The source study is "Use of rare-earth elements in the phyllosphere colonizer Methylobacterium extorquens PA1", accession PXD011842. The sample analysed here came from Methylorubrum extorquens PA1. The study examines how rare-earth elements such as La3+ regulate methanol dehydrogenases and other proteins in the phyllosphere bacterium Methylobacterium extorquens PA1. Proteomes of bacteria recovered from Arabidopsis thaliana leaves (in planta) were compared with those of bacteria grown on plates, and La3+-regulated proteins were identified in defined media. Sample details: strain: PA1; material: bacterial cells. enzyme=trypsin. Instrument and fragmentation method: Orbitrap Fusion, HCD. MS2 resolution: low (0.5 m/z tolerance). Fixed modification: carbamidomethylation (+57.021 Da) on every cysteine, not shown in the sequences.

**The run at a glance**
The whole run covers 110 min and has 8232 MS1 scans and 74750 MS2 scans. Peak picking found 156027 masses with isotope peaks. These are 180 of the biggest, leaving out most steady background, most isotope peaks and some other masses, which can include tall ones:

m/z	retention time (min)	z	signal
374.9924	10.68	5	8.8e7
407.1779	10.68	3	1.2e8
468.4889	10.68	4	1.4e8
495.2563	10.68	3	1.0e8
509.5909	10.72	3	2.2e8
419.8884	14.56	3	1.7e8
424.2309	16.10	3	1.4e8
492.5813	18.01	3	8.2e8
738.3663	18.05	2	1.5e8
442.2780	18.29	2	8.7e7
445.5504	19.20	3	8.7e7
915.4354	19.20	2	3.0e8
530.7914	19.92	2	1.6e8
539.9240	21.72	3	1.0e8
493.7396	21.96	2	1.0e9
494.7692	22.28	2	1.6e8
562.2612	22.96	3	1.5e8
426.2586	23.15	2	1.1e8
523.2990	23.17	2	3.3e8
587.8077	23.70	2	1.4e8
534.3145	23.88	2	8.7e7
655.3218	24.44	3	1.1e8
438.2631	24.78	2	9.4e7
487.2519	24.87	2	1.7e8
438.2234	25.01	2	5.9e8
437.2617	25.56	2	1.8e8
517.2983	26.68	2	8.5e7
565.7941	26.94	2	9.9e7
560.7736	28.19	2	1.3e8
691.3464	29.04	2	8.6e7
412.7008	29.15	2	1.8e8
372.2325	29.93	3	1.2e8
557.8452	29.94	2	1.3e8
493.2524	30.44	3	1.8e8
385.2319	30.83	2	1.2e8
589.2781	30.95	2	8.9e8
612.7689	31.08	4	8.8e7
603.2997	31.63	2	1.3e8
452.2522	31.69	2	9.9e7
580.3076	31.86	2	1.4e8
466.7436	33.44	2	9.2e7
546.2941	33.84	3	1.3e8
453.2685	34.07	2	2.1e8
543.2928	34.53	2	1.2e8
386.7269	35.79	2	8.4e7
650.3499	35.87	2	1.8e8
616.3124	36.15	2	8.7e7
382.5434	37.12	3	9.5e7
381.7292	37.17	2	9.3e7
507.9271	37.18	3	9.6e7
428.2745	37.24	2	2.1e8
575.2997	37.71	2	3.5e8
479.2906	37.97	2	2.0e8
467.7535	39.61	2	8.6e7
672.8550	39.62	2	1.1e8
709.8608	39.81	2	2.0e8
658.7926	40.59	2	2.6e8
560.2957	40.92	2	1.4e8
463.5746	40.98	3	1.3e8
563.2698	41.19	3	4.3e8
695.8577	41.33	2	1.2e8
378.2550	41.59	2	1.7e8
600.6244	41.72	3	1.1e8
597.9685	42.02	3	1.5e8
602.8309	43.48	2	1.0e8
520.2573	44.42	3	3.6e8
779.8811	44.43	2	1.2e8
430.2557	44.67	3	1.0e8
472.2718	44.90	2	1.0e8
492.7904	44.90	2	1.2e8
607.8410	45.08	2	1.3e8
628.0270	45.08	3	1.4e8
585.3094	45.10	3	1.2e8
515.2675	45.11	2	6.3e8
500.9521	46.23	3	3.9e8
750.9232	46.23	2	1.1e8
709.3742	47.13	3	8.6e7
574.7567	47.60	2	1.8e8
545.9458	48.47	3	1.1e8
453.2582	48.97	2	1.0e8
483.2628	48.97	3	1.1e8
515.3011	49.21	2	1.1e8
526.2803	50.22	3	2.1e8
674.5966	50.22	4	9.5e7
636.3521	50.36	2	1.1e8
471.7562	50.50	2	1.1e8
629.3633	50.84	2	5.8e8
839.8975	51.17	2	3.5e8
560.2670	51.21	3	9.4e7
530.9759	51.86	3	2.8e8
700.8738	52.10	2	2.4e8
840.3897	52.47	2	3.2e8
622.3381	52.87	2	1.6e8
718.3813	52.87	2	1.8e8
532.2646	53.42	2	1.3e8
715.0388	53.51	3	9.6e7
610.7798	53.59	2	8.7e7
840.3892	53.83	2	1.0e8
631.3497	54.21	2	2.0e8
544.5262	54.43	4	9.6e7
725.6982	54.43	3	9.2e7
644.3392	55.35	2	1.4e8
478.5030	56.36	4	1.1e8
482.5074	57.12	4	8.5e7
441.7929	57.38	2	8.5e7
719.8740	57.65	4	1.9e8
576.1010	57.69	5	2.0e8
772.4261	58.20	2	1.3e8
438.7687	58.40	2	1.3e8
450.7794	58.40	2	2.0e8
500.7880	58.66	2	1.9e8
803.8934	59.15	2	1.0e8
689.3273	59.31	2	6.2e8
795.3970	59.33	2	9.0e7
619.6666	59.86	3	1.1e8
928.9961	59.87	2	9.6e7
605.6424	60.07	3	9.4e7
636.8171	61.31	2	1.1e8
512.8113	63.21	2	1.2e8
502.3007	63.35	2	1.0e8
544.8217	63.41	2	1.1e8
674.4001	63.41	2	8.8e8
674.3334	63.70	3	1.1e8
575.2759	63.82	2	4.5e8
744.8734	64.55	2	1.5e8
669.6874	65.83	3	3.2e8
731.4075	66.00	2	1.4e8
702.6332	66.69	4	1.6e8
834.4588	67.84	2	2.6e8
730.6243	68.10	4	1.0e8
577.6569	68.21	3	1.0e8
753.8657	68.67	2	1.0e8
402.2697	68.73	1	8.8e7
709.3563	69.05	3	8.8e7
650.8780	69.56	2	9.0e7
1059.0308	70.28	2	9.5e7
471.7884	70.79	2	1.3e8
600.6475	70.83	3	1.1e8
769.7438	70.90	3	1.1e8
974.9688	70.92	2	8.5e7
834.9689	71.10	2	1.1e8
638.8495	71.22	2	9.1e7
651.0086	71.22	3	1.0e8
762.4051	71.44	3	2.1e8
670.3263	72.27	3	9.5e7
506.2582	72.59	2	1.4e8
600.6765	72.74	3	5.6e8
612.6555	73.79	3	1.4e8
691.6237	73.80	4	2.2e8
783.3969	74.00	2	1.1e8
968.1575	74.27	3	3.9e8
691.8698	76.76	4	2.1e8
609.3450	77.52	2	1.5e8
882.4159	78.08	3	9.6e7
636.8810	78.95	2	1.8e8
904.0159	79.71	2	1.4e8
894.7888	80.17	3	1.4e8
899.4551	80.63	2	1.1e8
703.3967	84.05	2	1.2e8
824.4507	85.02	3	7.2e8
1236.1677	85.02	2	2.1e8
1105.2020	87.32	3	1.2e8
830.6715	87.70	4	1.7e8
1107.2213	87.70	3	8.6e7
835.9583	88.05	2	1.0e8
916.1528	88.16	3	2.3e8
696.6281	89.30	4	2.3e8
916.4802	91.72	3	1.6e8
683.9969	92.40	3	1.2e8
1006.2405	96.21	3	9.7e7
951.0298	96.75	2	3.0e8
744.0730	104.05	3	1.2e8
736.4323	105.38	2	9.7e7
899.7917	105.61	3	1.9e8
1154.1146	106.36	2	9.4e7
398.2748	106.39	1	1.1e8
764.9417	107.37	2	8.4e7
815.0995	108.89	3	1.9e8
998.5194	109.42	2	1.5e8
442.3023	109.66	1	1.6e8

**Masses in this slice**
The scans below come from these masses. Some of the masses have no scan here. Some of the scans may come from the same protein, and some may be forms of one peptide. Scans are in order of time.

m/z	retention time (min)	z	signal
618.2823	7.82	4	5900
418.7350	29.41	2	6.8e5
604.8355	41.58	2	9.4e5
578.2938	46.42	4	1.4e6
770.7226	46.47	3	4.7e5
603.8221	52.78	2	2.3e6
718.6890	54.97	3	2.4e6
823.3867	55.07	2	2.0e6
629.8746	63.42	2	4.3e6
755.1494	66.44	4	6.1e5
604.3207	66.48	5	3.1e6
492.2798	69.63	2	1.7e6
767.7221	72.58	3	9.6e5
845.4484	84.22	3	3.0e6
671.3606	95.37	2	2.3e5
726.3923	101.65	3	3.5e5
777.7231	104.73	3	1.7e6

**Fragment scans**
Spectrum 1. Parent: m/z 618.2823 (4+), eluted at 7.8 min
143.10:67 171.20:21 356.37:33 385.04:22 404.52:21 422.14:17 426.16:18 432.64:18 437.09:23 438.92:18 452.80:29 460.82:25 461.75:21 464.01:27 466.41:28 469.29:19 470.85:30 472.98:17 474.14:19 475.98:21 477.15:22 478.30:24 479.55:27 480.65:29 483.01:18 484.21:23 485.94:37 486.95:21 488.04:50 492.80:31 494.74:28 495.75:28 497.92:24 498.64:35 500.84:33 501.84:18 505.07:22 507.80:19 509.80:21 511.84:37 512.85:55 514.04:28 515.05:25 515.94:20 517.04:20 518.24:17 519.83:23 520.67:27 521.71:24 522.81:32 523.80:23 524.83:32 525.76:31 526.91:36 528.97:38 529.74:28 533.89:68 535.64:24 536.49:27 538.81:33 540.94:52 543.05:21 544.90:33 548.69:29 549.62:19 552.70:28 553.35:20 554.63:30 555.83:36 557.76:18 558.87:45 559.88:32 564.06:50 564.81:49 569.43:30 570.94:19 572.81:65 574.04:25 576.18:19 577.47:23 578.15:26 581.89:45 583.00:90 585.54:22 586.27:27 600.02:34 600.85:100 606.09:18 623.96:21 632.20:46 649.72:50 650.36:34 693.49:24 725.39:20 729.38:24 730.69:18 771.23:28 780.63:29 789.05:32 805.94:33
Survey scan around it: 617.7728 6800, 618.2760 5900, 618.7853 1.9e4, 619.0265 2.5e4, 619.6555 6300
What it could be: unknown

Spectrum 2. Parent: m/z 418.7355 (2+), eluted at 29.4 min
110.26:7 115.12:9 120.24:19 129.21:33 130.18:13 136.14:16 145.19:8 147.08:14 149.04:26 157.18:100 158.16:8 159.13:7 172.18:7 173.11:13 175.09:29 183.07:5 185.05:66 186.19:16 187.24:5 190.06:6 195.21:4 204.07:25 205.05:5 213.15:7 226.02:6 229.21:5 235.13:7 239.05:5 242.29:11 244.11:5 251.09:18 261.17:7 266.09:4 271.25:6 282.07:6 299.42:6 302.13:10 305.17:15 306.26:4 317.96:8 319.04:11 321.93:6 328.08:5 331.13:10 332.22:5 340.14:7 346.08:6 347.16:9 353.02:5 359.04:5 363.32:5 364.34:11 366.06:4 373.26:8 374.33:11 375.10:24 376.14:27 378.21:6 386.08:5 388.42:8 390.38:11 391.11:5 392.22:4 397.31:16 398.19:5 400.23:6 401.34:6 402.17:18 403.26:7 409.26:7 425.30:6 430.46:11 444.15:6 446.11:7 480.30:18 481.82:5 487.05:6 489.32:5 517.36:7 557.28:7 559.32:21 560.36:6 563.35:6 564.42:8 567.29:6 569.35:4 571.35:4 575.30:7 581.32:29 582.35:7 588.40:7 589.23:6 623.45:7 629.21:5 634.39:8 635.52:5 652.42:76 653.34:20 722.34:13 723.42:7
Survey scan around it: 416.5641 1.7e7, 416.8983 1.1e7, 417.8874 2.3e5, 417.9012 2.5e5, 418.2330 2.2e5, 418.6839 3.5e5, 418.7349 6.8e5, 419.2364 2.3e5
What it could be: {"AIATASFR": 0.98}
Peak assignments: a2 = 157.18; y1 = 175.09; b2 = 185.05; y2-NH3 = 305.17; y3 = 409.26; y4 = 480.30; y5-H2O = 563.35; y5 = 581.32; y5 isotope = 582.35; y6-H2O or a7 = 634.39; y6 = 652.42; y6 isotope = 653.34

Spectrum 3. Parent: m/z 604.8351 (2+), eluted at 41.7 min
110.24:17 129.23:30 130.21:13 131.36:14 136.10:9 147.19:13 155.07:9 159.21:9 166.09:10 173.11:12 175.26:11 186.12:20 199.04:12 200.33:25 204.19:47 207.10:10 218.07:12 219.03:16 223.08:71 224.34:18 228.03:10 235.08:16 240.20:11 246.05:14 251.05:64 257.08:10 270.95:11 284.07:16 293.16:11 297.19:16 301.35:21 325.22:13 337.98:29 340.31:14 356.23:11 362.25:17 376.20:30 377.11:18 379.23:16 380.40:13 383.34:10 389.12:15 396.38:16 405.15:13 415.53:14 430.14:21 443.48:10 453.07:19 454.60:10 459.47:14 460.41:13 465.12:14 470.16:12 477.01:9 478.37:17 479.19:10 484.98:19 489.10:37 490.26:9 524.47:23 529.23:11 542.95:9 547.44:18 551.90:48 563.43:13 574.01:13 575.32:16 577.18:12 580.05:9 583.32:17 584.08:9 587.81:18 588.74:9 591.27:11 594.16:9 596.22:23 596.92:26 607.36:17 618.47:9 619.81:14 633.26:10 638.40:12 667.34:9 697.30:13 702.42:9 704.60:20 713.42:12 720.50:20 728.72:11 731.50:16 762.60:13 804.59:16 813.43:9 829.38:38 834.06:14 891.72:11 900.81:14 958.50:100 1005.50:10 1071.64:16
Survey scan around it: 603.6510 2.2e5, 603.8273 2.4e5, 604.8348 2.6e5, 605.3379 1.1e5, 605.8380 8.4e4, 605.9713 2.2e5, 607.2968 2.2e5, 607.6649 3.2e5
What it could be: {"HIEVQILGDGK": 0.99}
Peak assignments: y1-H2O = 129.23; y1 = 147.19; y2-H2O = 186.12; y2 = 204.19; a2 = 223.08; b2 = 251.05; b3-H2O = 362.25; y4 = 376.20; y5 = 489.10; y5 isotope = 490.26; b5 = 607.36; b6-H2O = 702.42; b6 = 720.50; y8 = 829.38; y9 = 958.50; b9 = 1005.50; y10 = 1071.64

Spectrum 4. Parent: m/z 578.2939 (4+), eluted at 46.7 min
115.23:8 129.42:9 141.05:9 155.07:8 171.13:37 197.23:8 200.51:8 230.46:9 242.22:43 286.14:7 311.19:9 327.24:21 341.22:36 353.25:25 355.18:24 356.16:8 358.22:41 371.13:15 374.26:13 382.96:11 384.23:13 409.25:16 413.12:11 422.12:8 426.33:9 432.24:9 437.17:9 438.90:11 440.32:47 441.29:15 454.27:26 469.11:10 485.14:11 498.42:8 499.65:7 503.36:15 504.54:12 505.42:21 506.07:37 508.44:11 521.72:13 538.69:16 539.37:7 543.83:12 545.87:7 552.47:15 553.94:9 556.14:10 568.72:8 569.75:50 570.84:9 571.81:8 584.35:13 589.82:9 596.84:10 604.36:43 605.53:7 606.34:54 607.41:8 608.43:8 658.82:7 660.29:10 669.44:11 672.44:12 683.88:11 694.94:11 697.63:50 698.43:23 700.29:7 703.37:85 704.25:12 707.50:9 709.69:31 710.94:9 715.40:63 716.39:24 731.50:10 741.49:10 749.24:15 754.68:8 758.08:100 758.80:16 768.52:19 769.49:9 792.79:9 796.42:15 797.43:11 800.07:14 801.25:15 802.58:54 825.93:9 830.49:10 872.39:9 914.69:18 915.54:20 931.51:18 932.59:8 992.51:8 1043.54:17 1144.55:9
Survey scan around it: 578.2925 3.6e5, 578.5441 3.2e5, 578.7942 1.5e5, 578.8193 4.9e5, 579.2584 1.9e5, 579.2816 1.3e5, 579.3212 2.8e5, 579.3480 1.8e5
What it could be: {"RLGIPCVPGSEGGVTDPDEAKR": 0.99}
Peak assignments: a2 = 242.22; y2-NH3 = 286.14; b3 = 327.24; y6++ = 358.22; y3 = 374.26; b4 = 440.32; b4 isotope = 441.29; y4 = 503.36; y15+++ = 506.07; b6 = 697.63; b6 isotope = 698.43; y14-H2O++ = 700.29; y14++ = 709.69; y6 = 715.40; y6 isotope = 716.39; y15++ = 758.08; b7 = 796.42; y7 = 830.49; y8 = 931.51; y19++ = 992.51; y11 = 1144.55

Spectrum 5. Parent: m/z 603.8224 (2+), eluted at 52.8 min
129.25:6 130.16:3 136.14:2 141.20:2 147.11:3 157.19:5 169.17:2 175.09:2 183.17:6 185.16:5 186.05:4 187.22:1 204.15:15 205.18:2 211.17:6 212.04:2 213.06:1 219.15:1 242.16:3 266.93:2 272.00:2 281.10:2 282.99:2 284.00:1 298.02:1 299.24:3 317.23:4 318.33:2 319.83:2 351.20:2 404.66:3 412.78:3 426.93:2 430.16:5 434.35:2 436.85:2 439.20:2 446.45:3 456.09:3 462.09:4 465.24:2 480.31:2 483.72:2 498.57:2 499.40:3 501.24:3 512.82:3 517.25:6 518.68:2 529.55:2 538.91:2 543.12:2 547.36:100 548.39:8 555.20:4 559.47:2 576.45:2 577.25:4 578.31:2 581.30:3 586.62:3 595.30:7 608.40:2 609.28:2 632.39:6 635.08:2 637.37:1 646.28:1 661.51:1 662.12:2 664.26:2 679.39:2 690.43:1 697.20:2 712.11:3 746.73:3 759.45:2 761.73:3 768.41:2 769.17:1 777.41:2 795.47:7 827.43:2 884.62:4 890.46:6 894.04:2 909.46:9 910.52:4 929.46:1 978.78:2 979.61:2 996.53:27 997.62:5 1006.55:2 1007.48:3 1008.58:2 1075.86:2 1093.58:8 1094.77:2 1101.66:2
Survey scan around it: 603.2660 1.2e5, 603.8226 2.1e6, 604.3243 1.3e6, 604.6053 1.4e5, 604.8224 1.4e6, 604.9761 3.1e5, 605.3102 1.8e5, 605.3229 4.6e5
What it could be: {"IPSNYDSLIGK": 0.99}
Peak assignments: immonium Y = 136.14; y1 = 147.11; a2 = 183.17; y2 = 204.15; b2 = 211.17; y3-H2O = 299.24; y3 = 317.23; y10++ = 547.36; y6 = 632.39; y7 = 795.47; b8 = 890.46; y8 = 909.46; y8 isotope = 910.52; y9 = 996.53; y9 isotope = 997.62; y10 = 1093.58; y10 isotope = 1094.77

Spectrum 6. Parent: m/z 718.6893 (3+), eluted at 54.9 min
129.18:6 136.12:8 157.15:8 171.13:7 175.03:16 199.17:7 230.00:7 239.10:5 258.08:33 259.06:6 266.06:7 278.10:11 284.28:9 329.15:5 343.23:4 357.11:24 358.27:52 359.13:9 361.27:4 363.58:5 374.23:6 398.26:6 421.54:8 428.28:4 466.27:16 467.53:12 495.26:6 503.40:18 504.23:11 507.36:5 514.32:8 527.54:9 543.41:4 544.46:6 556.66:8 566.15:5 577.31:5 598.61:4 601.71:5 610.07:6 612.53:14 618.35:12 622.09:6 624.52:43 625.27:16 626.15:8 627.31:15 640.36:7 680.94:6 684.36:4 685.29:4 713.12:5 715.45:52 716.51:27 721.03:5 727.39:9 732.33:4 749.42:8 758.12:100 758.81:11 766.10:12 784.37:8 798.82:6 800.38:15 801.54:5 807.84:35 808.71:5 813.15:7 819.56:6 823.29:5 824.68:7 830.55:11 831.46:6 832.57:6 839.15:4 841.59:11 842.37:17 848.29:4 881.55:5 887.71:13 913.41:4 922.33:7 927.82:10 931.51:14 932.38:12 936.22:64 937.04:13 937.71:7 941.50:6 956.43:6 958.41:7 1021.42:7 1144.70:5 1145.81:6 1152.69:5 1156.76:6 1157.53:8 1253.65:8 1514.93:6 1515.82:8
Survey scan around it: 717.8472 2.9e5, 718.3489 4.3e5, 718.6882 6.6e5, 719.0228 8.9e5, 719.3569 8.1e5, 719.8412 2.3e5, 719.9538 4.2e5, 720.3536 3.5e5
Against scan 4, this peptide measures about 156.10 Da lighter. Shared peaks include that scan's y3, y4, y6, y6++, y7, y8, y11 and y15++. Moved by the same mass: that scan's b3 to 171.13 (b2 here), b4 to 284.28 (b3 here), b7 to 640.36 (b6 here).
What it could be: {"LGIPCVPGSEGGVTDPDEAKR": 0.99}
Peak assignments: y1-H2O = 157.15; b2 = 171.13; y1 = 175.03; b3 = 284.28; y6++ = 358.27; y3 = 374.23; y8++ = 466.27; y4 = 503.40; y10++ = 544.46; b13++ = 612.53; y5 = 618.35; y18+++ = 624.52; b6 = 640.36; y13++ = 680.94; y6 = 715.45; y6 isotope = 716.51; y15++ = 758.12; y16++ = 807.84; y7 = 830.55; y7 isotope = 831.46; b9 = 881.55; y17++ = 887.71; y8 = 931.51; y18++ = 936.22; y11 = 1144.70

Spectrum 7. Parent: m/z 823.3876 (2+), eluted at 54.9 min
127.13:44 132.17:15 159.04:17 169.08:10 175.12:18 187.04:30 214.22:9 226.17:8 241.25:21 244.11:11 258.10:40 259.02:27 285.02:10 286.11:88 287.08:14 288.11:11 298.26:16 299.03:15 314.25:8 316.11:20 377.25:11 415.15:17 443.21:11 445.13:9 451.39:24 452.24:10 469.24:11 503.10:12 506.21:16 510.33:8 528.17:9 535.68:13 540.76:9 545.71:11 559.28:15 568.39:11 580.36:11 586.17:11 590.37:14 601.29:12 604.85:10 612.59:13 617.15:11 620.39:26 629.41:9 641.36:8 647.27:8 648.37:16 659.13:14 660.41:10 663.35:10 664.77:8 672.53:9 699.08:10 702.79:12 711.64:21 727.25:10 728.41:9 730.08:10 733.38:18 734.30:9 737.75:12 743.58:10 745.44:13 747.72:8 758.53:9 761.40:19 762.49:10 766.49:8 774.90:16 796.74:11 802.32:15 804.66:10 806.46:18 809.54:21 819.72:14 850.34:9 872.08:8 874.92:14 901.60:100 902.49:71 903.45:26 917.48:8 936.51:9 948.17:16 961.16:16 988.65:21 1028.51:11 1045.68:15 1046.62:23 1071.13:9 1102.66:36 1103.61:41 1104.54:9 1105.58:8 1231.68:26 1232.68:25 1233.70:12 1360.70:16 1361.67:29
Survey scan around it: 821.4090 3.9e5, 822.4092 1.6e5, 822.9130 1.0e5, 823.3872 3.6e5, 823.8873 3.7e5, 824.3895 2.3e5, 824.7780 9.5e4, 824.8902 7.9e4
What it could be: {"VWEEGGSPALNEAMR": 0.99}
Peak assignments: immonium W = 159.04; y1 = 175.12; a2 = 258.10; b2 = 286.11; y3 = 377.25; b3 = 415.15; y8++ = 451.39; y4 = 506.21; b5 = 601.29; y5 = 620.39; y6 = 733.38; y6 isotope = 734.30; b7 = 745.44; y7 = 804.66; y8 = 901.60; y8 isotope = 902.49; y9 = 988.65; y10 = 1045.68; y11 = 1102.66; y12 = 1231.68; y12 isotope = 1232.68; y13 = 1360.70

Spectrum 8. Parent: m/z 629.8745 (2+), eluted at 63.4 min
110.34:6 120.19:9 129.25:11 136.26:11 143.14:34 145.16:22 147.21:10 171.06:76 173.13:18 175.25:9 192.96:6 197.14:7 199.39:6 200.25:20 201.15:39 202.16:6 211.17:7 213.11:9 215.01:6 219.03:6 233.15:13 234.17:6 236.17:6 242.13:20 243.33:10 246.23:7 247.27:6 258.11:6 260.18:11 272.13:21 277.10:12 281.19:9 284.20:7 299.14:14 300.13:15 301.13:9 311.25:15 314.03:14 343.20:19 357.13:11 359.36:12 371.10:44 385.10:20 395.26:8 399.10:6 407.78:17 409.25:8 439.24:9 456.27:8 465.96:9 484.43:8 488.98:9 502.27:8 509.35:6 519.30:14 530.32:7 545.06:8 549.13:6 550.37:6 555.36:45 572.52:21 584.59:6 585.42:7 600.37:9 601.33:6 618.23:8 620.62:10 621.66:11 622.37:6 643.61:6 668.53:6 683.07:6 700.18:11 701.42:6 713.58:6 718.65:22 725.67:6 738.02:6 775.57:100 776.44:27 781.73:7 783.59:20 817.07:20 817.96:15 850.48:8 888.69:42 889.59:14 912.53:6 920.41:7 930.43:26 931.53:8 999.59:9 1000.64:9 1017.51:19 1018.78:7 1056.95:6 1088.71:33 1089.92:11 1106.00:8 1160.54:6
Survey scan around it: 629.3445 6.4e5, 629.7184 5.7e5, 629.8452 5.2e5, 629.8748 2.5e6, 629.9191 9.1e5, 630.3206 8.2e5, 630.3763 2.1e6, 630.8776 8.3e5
What it could be: {"VAAEIGYPVLVK": 0.99}
Peak assignments: immonium Y = 136.26; a2 = 143.14; y1 = 147.21; b2 = 171.06; b3 = 242.13; y2 = 246.23; a4 = 343.20; y3 = 359.36; b4 = 371.10; a5 = 456.27; b5 = 484.43; y9++ = 509.35; y10++ = 545.06; y5 = 555.36; y6 = 718.65; y7 = 775.57; y7 isotope = 776.44; y8 = 888.69; y8 isotope = 889.59; y9-H2O = 999.59; y9 = 1017.51; y10 = 1088.71

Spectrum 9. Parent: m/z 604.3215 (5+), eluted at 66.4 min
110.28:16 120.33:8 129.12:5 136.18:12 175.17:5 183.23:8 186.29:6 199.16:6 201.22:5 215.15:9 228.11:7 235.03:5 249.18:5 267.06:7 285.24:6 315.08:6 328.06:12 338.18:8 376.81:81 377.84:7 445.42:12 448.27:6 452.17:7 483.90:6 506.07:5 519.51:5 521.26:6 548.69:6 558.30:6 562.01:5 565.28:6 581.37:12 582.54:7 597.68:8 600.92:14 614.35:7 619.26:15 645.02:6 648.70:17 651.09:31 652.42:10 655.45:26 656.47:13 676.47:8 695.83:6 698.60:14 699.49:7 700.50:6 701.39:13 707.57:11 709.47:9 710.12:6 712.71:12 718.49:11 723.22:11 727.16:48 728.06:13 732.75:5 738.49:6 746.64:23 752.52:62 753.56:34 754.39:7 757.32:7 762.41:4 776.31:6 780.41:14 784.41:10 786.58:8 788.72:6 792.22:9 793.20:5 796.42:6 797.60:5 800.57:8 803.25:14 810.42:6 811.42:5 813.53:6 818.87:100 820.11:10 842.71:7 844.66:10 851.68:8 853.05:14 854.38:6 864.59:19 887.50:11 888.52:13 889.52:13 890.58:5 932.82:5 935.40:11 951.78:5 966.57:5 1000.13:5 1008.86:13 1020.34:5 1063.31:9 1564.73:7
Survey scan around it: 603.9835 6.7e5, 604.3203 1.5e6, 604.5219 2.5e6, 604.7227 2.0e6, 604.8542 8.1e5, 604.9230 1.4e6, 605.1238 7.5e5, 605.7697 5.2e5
What it could be: {"INAEHPSTFRPSPGLITYFHPPGGLGVR": 0.99}
Peak assignments: immonium H = 110.28; immonium F = 120.33; immonium Y = 136.18; y1 = 175.17; b2 = 228.11; y8++ = 376.81; y9++ = 445.42; y6 = 558.30; b5 = 565.28; y12++ = 651.09; y7 = 655.45; y7 isotope = 656.47; y13++ = 707.57; b14++ = 746.64; y8 = 752.52; y8 isotope = 753.56; b15++ = 803.25; y23+++ = 818.87

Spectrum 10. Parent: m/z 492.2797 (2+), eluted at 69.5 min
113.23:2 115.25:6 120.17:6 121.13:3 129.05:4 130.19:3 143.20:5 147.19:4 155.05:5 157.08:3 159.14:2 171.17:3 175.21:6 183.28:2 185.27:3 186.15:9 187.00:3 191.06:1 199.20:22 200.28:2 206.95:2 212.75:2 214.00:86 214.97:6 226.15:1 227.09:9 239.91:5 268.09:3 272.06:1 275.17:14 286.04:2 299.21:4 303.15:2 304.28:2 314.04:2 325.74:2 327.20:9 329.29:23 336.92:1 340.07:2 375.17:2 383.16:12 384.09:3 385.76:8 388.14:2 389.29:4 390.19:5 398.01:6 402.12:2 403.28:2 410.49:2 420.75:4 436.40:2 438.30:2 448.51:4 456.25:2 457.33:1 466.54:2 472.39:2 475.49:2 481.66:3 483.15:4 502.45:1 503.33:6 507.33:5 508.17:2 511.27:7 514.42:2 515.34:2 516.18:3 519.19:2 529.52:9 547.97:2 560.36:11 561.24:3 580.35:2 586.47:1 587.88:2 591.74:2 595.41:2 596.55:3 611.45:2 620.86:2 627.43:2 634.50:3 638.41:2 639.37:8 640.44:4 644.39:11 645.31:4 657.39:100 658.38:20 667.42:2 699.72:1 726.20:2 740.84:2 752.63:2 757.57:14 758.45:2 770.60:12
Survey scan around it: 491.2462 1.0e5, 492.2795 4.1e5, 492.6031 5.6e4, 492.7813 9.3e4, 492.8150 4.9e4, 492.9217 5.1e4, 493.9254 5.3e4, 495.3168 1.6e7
What it could be: unassigned

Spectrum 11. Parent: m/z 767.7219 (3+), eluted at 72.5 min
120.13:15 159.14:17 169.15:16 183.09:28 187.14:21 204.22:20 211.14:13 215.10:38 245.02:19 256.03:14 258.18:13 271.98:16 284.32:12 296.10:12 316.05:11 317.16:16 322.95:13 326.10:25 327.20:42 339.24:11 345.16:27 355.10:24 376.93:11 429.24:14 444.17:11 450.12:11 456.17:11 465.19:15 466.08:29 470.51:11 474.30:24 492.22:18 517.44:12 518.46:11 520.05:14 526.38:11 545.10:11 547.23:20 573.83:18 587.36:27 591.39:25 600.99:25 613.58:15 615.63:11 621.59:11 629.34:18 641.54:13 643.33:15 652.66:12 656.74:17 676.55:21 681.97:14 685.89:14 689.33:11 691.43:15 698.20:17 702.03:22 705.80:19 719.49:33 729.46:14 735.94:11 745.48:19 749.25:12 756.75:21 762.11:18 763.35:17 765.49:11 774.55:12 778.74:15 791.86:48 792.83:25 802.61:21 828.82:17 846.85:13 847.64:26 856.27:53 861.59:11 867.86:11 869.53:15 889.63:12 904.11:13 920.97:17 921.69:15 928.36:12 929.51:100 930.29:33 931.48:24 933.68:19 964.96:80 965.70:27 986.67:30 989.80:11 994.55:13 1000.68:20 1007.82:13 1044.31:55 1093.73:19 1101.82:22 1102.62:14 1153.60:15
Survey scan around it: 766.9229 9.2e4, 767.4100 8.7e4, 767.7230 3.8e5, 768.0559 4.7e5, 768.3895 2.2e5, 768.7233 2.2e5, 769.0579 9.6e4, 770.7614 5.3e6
Against scan 5, this peptide measures about 1094.51 Da heavier. Shared peaks include scan 5's y2, y3 and y10.
What it could be: {"VDSAAFQGYRIPSNYDSLIGK": 0.99}
Peak assignments: immonium F = 120.13; y2 = 204.22; b2 = 215.10; y3 = 317.16; b5 = 444.17; y5 = 517.44; b6 = 591.39; y12++ = 681.97; b7 = 719.49; precursor-H2O+++ = 762.11; y14++ = 791.86; y15++ = 856.27; y16++ = 929.51; y17++ = 964.96; y18++ = 1000.68; y19++ = 1044.31; y10 = 1093.73; y20++ = 1101.82

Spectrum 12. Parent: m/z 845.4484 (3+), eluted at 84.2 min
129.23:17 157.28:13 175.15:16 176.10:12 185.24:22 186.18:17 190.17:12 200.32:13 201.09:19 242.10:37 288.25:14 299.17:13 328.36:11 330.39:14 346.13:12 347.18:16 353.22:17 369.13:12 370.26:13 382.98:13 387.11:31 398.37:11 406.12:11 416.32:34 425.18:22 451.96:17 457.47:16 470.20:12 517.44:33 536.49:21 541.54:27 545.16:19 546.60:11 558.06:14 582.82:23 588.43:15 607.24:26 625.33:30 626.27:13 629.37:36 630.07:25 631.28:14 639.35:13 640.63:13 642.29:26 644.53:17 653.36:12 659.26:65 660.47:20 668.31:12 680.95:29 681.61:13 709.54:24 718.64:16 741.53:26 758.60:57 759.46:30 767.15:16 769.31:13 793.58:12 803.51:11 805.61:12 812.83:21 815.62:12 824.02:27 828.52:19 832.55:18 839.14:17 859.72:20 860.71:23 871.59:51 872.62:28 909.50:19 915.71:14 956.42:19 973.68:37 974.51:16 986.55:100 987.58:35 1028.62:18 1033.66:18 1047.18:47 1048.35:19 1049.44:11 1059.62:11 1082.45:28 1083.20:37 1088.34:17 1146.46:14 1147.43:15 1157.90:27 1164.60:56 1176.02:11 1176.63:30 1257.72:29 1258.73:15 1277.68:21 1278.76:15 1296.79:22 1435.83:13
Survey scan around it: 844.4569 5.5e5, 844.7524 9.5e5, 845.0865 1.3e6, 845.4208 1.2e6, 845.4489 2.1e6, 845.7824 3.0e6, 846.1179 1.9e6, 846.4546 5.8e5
What it could be: {"IQVEHPVTEMITGIDLVNEQIR": 0.99}
Peak assignments: y1 = 175.15; b2 = 242.10; y2 = 288.25; y5++ = 330.39; y3-H2O = 398.37; y3 = 416.32; b4 = 470.20; b9++ = 517.44; y4 = 545.16; b10++ = 582.82; b5 = 607.24; y11++ = 629.37; b11++ = 639.35; y5 = 659.26; b13-H2O++ = 709.54; b13++ = 718.64; y6 = 758.60; y6 isotope = 759.46; b7 = 803.51; b15++ = 832.55; y7 = 871.59; y7 isotope = 872.62; y8 = 986.55; y8 isotope = 987.58; y20++ or b10-NH3 = 1147.43; b10 = 1164.60; y11 = 1257.72; y11 isotope = 1258.73; b11 = 1277.68; b11 isotope = 1278.76; b13 = 1435.83

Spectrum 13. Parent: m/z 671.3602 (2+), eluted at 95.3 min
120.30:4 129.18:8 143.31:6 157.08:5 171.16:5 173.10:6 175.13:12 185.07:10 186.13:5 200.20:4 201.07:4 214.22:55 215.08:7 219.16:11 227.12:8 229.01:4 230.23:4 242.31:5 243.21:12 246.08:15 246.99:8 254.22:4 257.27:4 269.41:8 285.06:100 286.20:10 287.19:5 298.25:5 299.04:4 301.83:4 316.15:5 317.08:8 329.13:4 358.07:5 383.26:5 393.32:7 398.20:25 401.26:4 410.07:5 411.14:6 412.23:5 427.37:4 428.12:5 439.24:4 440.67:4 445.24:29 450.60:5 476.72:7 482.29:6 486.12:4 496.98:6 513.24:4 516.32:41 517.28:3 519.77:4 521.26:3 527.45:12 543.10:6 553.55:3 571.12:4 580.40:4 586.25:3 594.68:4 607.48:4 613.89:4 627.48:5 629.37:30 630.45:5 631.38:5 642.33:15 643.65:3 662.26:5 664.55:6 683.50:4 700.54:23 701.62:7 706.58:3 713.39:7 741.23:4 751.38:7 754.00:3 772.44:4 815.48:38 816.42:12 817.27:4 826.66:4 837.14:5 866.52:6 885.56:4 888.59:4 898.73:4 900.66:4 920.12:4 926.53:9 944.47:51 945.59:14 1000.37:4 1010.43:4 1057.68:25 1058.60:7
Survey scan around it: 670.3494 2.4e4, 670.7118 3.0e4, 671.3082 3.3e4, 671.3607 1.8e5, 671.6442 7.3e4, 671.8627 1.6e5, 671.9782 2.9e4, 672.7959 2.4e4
What it could be: {"[Carbamyl]-GLALEDALAQAAR": 0.90}
Peak assignments: y1-H2O = 157.08; y1 = 175.13; b2 = 214.22; y2 = 246.08; a3 = 257.27; b3 = 285.06; b4 = 398.20; y4 = 445.24; y5 = 516.32; y5 isotope = 517.28; b5 = 527.45; y6 = 629.37; y6 isotope = 630.45; b6 = 642.33; y7 = 700.54; y7 isotope = 701.62; b7 = 713.39; y8 = 815.48; y8 isotope = 816.42; y9-H2O = 926.53; y9 = 944.47; y9 isotope = 945.59; y10 = 1057.68; y10 isotope = 1058.60

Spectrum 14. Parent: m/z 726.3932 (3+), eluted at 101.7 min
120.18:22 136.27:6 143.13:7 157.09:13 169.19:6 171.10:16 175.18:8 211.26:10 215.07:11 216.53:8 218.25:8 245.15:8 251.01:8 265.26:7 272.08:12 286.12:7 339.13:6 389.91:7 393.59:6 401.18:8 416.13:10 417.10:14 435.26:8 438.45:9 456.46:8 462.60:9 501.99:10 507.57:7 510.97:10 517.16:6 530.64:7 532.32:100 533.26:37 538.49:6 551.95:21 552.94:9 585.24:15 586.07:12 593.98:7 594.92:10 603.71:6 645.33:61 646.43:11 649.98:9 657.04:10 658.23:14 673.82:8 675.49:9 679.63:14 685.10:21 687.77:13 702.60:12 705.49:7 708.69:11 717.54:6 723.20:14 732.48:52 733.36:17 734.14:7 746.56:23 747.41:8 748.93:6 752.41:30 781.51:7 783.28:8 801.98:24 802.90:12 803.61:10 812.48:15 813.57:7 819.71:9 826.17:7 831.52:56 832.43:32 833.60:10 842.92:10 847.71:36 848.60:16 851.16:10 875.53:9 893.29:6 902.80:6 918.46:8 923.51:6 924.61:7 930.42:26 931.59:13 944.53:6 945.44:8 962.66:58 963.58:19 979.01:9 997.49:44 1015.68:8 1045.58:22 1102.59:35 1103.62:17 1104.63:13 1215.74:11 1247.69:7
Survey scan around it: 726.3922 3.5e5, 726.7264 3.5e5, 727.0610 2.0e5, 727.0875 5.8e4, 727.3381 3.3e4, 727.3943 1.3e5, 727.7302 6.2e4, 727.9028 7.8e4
What it could be: {"RALDEFVVDGIDTTLPLFR": 0.99}
Peak assignments: immonium F = 120.18; y1-H2O = 157.09; b3++ = 171.10; y1 = 175.18; b2-NH3 = 211.26; y3++ = 218.25; y3 = 435.26; b4 = 456.46; y4 = 532.32; y4 isotope = 533.26; y9++ = 538.49; b10++ = 551.95; b5 = 585.24; y5 = 645.33; y5 isotope = 646.43; b12-H2O++ = 657.04; y12++ = 673.82; b6 = 732.48; b6 isotope = 733.36; y6 = 746.56; y6 isotope = 747.41; b7 = 831.52; b7 isotope = 832.43; y7 = 847.71; y7 isotope = 848.60; b8 = 930.42; b8 isotope = 931.59; y8-H2O = 944.53; y8 = 962.66; y8 isotope = 963.58; b9 = 1045.58; b10 = 1102.59; b10 isotope = 1103.62; b11 = 1215.74; y11 = 1247.69

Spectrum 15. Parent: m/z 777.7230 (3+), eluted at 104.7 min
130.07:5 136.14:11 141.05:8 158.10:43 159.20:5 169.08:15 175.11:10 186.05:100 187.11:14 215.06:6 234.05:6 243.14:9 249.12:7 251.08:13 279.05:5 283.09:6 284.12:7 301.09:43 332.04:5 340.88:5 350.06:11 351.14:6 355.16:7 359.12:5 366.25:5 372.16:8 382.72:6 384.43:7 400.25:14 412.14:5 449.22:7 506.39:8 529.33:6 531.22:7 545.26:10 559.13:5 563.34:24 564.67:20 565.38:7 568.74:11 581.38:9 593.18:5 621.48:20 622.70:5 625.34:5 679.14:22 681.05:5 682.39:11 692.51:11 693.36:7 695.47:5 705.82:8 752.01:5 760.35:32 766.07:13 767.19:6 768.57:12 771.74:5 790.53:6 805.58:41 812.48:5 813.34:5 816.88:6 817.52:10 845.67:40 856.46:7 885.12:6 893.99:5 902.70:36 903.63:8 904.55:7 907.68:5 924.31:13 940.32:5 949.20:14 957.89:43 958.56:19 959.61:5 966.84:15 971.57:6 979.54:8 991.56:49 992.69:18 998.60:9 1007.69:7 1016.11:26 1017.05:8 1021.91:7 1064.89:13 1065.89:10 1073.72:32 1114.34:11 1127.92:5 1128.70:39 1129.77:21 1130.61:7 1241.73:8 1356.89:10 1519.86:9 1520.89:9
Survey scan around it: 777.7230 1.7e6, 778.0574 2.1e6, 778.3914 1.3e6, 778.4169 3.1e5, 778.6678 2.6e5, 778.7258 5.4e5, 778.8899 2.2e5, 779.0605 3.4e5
What it could be: {"NADVQNGLYDIHWLEGFLAR": 0.99}
Peak assignments: immonium Y = 136.14; a2 = 158.10; b2-NH3 = 169.08; y1 = 175.11; b2 = 186.05; b3-H2O = 283.09; b3-NH3 = 284.12; b3 = 301.09; y3 = 359.12; a4 = 372.16; b4 = 400.25; y4 = 506.39; y13+++ or y5-H2O = 545.26; y5 = 563.34; y10++ = 621.48; b6-NH3 = 625.34; y11++ = 679.14; b7-NH3 = 682.39; y6 = 692.51; y12++ = 760.35; y7 = 805.58; b8 = 812.48; y13++ = 816.88; y14++ = 845.67; b15++ = 885.12; y15++ = 902.70; y16++ = 966.84; y8 = 991.56; y8 isotope = 992.69; y17++ = 1016.11; y18++ = 1073.72; y9 = 1128.70; y9 isotope = 1129.77; y10 = 1241.73; y12 = 1519.86; y12 isotope = 1520.89

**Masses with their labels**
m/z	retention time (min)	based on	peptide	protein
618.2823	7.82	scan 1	no label	-
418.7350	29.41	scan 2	AIATASFR	RsmB/NOP family class I SAM-dependent RNA methyltransferase (A0AAX3WGC5)
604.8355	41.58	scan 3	HIEVQILGDGK	accC
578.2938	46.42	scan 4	RLGIPCVPGSEGGVTDPDEAKR	accC
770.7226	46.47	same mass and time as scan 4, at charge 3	RLGIPCVPGSEGGVTDPDEAKR	accC
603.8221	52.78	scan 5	IPSNYDSLIGK	accC
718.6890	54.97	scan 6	LGIPCVPGSEGGVTDPDEAKR	accC
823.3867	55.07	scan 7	VWEEGGSPALNEAMR	accC
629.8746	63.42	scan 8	VAAEIGYPVLVK	accC
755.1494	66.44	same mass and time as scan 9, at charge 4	INAEHPSTFRPSPGLITYFHPPGGLGVR	accC
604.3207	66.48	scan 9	INAEHPSTFRPSPGLITYFHPPGGLGVR	accC
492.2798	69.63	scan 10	no label	-
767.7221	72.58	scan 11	VDSAAFQGYRIPSNYDSLIGK	accC
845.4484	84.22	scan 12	IQVEHPVTEMITGIDLVNEQIR	accC
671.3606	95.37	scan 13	[Carbamyl]-GLALEDALAQAAR	RsmB/NOP family class I SAM-dependent RNA methyltransferase (A0AAX3WGC5)
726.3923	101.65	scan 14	RALDEFVVDGIDTTLPLFR	accC
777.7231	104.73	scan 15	NADVQNGLYDIHWLEGFLAR	accC

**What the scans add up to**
- Scans 2 and 13: 2 peptides of RsmB/NOP family class I SAM-dependent RNA methyltransferase (KEC54_03030, A0AAX3WGC5, Methylorubrum extorquens). These scans cover residues 39-51 and 65-72 of its 454 residues.
- Scans 3, 4, 5, 6, 7, 8, 9, 11, 12, 14 and 15: 11 peptides of Biotin carboxylase (accC, A0A1S1P342, Methylorubrum extorquens). These scans cover residues 125-158, 208-218, 238-252, 292-313, 338-386, 403-421 and 426-445 of its 455 residues.